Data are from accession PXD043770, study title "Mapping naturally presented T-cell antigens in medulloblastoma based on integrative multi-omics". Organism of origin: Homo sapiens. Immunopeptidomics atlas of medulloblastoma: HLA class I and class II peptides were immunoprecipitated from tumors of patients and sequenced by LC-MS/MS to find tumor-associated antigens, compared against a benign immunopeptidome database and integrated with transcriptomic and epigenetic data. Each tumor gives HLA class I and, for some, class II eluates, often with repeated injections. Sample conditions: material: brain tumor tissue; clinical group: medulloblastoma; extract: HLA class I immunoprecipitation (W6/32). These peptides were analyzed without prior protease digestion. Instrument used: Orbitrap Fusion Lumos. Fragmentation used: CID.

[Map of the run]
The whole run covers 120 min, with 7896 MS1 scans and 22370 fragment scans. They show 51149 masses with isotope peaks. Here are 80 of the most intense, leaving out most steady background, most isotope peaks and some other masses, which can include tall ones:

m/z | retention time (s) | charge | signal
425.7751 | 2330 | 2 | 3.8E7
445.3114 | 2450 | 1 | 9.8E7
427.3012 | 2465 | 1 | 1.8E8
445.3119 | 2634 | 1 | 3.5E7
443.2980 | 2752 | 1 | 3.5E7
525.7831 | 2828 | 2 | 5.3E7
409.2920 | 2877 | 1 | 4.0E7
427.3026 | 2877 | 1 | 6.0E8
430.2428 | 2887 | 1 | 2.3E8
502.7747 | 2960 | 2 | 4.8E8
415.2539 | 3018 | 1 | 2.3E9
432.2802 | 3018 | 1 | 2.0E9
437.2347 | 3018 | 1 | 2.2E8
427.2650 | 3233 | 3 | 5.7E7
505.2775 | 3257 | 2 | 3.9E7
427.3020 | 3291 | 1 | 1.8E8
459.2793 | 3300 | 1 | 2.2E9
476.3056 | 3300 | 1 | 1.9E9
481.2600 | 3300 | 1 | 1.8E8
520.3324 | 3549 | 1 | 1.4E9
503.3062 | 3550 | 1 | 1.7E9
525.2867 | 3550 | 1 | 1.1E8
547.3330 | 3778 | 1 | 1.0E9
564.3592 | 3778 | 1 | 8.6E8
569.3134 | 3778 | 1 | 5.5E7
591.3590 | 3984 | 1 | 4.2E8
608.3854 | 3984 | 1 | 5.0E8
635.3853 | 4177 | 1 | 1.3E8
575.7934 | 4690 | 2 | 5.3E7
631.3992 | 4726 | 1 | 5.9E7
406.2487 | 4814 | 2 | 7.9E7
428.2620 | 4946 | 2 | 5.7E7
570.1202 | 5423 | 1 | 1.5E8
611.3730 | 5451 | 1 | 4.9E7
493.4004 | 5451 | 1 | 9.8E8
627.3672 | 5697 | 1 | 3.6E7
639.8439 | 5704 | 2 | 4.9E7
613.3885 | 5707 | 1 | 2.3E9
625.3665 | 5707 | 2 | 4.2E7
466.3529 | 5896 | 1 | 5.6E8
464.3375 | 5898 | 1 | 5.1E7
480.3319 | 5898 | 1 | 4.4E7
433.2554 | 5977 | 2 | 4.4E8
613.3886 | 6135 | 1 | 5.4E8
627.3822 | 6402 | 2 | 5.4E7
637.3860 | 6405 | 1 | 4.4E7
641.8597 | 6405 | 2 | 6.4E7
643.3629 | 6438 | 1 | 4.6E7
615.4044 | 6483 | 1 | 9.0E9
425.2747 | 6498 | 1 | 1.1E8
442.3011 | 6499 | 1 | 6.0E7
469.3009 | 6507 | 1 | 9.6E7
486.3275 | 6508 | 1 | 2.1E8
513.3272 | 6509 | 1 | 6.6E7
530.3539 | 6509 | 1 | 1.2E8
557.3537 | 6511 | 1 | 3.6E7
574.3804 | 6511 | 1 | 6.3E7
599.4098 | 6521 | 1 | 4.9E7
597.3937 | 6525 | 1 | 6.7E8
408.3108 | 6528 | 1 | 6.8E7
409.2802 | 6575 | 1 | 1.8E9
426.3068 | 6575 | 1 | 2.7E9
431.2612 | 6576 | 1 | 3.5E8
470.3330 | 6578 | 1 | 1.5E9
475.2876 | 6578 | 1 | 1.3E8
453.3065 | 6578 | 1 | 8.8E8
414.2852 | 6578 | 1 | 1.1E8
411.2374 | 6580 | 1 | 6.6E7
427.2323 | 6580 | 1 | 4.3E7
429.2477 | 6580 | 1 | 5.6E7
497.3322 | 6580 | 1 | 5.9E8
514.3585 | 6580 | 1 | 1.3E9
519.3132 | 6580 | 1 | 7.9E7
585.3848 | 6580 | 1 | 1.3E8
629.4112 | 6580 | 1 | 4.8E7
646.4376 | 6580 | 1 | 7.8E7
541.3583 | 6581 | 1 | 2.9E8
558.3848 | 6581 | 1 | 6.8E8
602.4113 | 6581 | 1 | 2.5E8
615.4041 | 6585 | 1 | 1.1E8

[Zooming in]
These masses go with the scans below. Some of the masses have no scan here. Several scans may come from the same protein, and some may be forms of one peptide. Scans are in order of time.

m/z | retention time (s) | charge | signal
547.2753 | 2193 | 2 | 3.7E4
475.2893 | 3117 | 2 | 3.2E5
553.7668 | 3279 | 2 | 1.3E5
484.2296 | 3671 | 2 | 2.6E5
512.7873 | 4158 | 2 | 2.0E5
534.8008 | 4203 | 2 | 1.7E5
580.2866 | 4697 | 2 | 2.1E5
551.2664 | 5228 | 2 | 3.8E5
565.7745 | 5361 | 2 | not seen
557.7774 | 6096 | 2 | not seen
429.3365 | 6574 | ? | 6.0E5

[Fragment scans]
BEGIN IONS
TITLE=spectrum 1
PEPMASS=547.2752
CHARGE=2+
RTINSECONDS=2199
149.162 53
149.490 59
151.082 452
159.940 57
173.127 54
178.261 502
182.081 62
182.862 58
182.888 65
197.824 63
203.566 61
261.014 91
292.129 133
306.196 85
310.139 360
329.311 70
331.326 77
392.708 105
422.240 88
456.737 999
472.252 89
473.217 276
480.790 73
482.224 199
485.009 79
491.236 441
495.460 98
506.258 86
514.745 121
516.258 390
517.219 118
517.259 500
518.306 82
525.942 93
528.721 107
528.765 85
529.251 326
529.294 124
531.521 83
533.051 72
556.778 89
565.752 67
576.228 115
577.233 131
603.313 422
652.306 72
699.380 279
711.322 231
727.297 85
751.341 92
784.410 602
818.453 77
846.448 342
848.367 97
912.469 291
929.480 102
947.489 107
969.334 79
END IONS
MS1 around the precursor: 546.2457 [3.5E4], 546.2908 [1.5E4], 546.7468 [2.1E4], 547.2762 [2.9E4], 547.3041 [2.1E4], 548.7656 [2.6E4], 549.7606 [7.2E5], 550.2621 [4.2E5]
ID: HPQQPPVQY (0.99)
Protein: Ribonuclease 3 (DROSHA, Q9NRR4)
Ion assignments: 182.081 = y1+; 292.129 = y2-H2O+; 310.139 = y2+; 392.708 = b7++; 422.240 = int QPPV; 456.737 = b8++; 491.236 = b4+; 506.258 = y4+; 603.313 = y5+; 784.410 = b7+; 912.469 = b8+

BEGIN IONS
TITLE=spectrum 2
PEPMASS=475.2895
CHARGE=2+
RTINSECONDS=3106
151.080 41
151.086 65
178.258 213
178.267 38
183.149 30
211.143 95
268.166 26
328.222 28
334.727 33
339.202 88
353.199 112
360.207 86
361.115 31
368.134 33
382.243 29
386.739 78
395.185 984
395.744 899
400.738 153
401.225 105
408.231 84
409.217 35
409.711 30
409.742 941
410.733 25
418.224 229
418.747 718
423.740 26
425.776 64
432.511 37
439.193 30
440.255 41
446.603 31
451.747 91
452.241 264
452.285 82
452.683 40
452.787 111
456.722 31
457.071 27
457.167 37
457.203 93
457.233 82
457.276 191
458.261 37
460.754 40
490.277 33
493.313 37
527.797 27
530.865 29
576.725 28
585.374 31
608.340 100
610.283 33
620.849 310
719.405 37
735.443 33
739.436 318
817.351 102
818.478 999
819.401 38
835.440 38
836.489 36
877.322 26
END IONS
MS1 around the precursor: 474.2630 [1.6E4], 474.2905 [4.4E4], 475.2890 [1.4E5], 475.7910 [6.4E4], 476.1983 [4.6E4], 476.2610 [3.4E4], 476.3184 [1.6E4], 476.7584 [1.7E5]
ID: LPGPKEPVL (0.99)
Protein: Atos homolog protein B (ATOSB, Q7L5A3)
Ion assignments: 183.149 = a2+; 211.143 = b2+; 268.166 = b3+; 328.222 = y3+; 360.207 = b7++; 400.738 = b8-H2O++; 401.225 = b8-NH3++; 409.742 = b8++; 418.747 = y8++; 493.313 = b5+; 719.405 = b7+; 739.436 = y7+; 818.478 = b8+; 836.489 = y8+

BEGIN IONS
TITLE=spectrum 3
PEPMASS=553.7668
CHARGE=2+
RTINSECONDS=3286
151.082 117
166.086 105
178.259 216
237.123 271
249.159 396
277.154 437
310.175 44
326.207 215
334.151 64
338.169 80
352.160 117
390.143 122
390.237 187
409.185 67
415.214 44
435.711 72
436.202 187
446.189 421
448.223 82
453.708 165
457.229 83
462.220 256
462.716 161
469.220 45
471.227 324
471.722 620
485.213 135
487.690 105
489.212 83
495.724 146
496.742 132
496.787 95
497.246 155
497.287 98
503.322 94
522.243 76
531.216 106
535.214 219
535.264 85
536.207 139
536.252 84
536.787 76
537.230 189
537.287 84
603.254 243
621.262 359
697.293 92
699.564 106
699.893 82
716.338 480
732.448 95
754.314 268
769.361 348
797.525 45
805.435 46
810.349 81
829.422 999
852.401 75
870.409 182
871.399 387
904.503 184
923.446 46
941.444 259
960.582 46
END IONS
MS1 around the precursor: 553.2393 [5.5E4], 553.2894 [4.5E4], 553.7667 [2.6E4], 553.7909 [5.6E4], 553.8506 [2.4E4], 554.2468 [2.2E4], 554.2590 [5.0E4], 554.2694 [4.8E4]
ID: NPSHYGITAF (0.99)
Protein: Phospholipid-transporting ATPase ABCA1 (ABCA1, O95477)
Ion assignments: 166.086 = y1+; 237.123 = y2+; 338.169 = y3+; 435.711 = b8++; 448.223 = y8++; 462.220 = b9-H2O++; 462.716 = b9-NH3++; 471.227 = b9++; 485.213 = int PSHY; 496.742 = y9++; 497.246 = y9++ M+1; 769.361 = b7+; 852.401 = b8-H2O+; 870.409 = b8+; 941.444 = b9+
Likely co-fragmented peptide: IYIINVHSM(+15.99) (2+), giving 277.154 = b2+; 390.143 = y3+; 390.237 = b3+; 489.212 = y4+; 503.322 = b4+; 603.254 = y5+; 716.338 = y6+; 829.422 = y7+

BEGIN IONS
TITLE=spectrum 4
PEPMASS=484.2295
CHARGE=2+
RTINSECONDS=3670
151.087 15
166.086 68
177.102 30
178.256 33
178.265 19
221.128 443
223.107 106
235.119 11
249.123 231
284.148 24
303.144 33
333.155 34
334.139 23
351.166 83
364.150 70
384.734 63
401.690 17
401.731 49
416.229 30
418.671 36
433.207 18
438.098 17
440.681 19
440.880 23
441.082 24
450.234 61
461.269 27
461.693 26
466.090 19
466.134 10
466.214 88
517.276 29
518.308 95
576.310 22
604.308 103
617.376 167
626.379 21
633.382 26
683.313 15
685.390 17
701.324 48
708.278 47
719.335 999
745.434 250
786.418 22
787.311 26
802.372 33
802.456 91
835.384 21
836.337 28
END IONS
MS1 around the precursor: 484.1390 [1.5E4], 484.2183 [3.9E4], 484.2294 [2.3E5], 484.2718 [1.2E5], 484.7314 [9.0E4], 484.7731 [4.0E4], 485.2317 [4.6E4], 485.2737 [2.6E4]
ID: TFDSTIHF (0.99)
Protein: Protein transport protein Sec24A (SEC24A, O95486) (or a close relative)
Ion assignments: 166.086 = y1+; 221.128 = a2+; 249.123 = b2+; 303.144 = y2+; 351.166 = y6-H2O++; 364.150 = b3+; 401.690 = b7++; 416.229 = y3+; 517.276 = y4+; 604.308 = y5+; 701.324 = y6-H2O+; 719.335 = y6+; 802.372 = b7+
Likely co-fragmented peptide: HPLGIVQGF (2+), giving 223.107 = y2+; 235.119 = b2+; 450.234 = y4+; 518.308 = b5+; 617.376 = b6+; 745.434 = b7+; 802.456 = b8+

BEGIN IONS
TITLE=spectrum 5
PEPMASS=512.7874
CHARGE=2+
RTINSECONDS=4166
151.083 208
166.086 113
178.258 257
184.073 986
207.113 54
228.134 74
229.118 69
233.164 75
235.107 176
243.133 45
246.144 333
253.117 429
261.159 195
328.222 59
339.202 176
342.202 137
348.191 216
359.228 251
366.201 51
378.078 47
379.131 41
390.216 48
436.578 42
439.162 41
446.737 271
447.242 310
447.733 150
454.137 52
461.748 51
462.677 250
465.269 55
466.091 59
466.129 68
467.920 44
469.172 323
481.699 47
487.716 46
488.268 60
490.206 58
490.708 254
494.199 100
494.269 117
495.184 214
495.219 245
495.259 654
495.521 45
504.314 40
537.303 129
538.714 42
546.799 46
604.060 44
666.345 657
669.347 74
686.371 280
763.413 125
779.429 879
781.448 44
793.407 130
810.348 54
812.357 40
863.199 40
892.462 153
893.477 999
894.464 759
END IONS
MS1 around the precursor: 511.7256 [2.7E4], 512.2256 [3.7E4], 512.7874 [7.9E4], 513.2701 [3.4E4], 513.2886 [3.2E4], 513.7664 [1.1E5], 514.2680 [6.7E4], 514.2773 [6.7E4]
ID: LPQPTEINL (0.98)
Protein: Peptide chain release factor 1-like, mitochondrial (MTRF1L, Q9UGC7)
Ion assignments: 228.134 = y2-H2O+; 229.118 = y2-NH3+; 246.144 = y2+; 339.202 = b3+; 342.202 = y3-NH3+; 359.228 = y3+; 488.268 = y4+; 537.303 = b5+; 666.345 = b6+; 669.347 = y6-NH3+; 686.371 = y6+; 779.429 = b7+; 893.477 = b8+; 894.464 = y8-NH3+

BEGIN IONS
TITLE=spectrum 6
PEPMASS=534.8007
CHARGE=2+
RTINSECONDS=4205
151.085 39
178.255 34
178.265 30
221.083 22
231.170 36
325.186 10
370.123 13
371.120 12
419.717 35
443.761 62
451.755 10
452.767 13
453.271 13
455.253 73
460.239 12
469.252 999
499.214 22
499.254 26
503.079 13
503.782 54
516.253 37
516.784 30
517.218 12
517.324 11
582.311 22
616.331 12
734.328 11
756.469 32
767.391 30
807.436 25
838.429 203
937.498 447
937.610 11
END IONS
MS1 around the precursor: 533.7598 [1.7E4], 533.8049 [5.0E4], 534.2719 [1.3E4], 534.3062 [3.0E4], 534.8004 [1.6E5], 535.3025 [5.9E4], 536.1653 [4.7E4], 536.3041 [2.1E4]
ID: LPLEEGQAVL (0.99)
Protein: Protein-tyrosine kinase 2-beta (PTK2B, Q14289)
Ion assignments: 231.170 = y2+; 453.271 = b4+; 582.311 = b5+; 616.331 = y6+; 767.391 = b7+; 838.429 = b8+; 937.498 = b9+

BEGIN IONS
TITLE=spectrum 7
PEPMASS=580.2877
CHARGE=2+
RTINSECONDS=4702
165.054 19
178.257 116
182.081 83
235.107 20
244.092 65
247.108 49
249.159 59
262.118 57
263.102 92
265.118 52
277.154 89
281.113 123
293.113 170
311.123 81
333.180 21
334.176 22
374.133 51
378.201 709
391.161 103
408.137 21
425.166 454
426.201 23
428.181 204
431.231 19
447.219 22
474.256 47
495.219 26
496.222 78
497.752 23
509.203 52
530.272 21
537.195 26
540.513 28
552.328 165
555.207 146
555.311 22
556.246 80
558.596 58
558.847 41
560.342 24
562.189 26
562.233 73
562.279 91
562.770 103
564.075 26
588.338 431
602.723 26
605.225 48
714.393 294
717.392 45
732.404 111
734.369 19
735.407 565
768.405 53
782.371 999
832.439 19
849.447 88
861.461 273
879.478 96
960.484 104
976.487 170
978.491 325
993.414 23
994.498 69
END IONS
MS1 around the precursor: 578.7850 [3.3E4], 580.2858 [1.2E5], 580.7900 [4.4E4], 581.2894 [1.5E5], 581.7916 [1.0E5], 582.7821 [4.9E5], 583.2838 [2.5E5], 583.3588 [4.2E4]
ID: IYTPIFNEY (0.99)
Protein: ADP-ribosylation factor-like protein 2-binding protein (ARL2BP, Q9Y2Y0)
Ion assignments: 182.081 = y1+; 244.092 = int NE; 247.108 = int YT-H2O; 249.159 = a2+; 262.118 = int FN; 265.118 = int YT; 277.154 = b2+; 293.113 = y2-H2O+; 311.123 = y2+; 378.201 = b3+; 391.161 = int FNE; 408.137 = y3-NH3+; 425.166 = y3+; 555.207 = y4-NH3+; 560.342 = a5+; 588.338 = b5+; 717.392 = b6-H2O+; 735.407 = b6+; 782.371 = y6+; 849.447 = b7+; 960.484 = b8-H2O+; 978.491 = b8+

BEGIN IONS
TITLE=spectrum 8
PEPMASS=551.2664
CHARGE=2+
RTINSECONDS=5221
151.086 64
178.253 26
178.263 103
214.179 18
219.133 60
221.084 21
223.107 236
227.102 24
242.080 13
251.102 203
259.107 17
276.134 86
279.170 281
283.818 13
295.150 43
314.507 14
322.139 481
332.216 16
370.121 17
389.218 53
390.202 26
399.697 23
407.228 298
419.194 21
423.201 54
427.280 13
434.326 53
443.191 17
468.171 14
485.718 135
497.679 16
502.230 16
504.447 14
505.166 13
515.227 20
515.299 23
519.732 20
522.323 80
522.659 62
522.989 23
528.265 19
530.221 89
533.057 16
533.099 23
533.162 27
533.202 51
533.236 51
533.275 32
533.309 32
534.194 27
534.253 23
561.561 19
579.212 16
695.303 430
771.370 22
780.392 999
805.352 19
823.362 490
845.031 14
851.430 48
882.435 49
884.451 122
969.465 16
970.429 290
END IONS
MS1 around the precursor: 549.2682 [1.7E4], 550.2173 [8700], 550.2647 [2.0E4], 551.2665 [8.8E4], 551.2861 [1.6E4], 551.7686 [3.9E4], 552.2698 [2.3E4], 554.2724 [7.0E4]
ID: SYAPEFQFL (0.99)
Protein: Protein FAM168A (FAM168A, Q92567)
Ion assignments: 223.107 = a2+; 227.102 = int PE; 251.102 = b2+; 276.134 = int FQ; 279.170 = y2+; 322.139 = b3+; 389.218 = y3-H2O+; 390.202 = y3-NH3+; 407.228 = y3+; 419.194 = b4+; 423.201 = int FQF; 502.230 = int PEFQ; 530.221 = b5-H2O+; 695.303 = b6+; 780.392 = y6+; 805.352 = b7-H2O+; 823.362 = b7+; 851.430 = y7+; 970.429 = b8+

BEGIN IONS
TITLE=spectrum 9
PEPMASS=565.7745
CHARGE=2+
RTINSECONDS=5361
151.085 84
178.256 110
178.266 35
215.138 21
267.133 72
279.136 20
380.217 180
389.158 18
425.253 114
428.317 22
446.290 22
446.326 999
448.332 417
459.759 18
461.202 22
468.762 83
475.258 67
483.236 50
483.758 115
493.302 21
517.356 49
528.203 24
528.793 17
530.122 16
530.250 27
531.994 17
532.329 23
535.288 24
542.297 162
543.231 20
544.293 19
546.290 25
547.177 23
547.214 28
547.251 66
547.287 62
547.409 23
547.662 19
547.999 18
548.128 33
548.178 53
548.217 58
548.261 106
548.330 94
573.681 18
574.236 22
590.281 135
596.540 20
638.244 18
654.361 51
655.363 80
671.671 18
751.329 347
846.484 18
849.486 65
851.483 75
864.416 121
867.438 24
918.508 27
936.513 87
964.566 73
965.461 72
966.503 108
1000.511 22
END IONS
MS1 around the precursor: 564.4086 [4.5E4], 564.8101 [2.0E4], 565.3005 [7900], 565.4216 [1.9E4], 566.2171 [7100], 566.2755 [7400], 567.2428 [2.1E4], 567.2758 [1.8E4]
ID: DIFDM(+15.99)LLTF (0.95)
Protein: ADP-ribosylation factor-like protein 2-binding protein (ARL2BP, Q9Y2Y0)
Ion assignments: 267.133 = y2+; 380.217 = y3+; 493.302 = y4+; 638.244 = b5+; 751.329 = b6+; 864.416 = b7+; 965.461 = b8+

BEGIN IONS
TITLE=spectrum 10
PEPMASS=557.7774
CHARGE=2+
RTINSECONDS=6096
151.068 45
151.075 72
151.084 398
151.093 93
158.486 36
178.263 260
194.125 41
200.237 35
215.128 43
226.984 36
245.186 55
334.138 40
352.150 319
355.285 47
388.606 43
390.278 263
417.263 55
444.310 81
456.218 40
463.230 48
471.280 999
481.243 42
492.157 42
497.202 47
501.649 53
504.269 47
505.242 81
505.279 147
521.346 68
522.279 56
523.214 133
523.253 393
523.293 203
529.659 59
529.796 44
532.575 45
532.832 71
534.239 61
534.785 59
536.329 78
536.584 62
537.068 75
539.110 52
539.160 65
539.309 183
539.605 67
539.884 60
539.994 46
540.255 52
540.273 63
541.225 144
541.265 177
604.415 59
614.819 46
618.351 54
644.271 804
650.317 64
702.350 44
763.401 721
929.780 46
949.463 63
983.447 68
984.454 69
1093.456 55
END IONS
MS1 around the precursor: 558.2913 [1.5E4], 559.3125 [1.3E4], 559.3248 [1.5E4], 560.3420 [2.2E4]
ID: AYFDFPELL (0.80)
Protein: Probable ATP-dependent RNA helicase DDX60-like (DDX60L, Q5H9U9), if the peptide is right
Ion assignments: 245.186 = y2+; 471.280 = y4+; 497.202 = b4+; 618.351 = y5+; 644.271 = b5+; 983.447 = b8+; 984.454 = b8+ M+1
Likely co-fragmented peptide: EYPFILDAF (2+), giving 352.150 = y3+; 650.317 = b5+; 763.401 = b6+; 949.463 = b8+

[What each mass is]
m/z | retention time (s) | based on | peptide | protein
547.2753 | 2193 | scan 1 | HPQQPPVQY | DROSHA
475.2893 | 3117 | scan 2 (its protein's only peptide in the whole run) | LPGPKEPVL | ATOSB (rests on one peptide)
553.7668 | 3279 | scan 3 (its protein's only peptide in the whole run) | NPSHYGITAF | ABCA1 (rests on one peptide)
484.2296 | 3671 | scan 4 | TFDSTIHF | SEC24A (or a close relative)
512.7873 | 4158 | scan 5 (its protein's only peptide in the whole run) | LPQPTEINL | MTRF1L (rests on one peptide)
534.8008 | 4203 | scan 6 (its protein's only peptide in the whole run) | LPLEEGQAVL | PTK2B (rests on one peptide)
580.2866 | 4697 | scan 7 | IYTPIFNEY | ARL2BP
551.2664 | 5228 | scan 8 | SYAPEFQFL | FAM168A
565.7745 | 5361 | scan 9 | DIFDM(+15.99)LLTF | ARL2BP
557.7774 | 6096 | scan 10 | AYFDFPELL (uncertain) | DDX60L, if the peptide is right
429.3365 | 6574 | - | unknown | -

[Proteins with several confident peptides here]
- Scans 7 and 9: 2 peptides of ADP-ribosylation factor-like protein 2-binding protein (ARL2BP, Q9Y2Y0). These scans cover residues 61-69 and 107-115 of its 163 residues.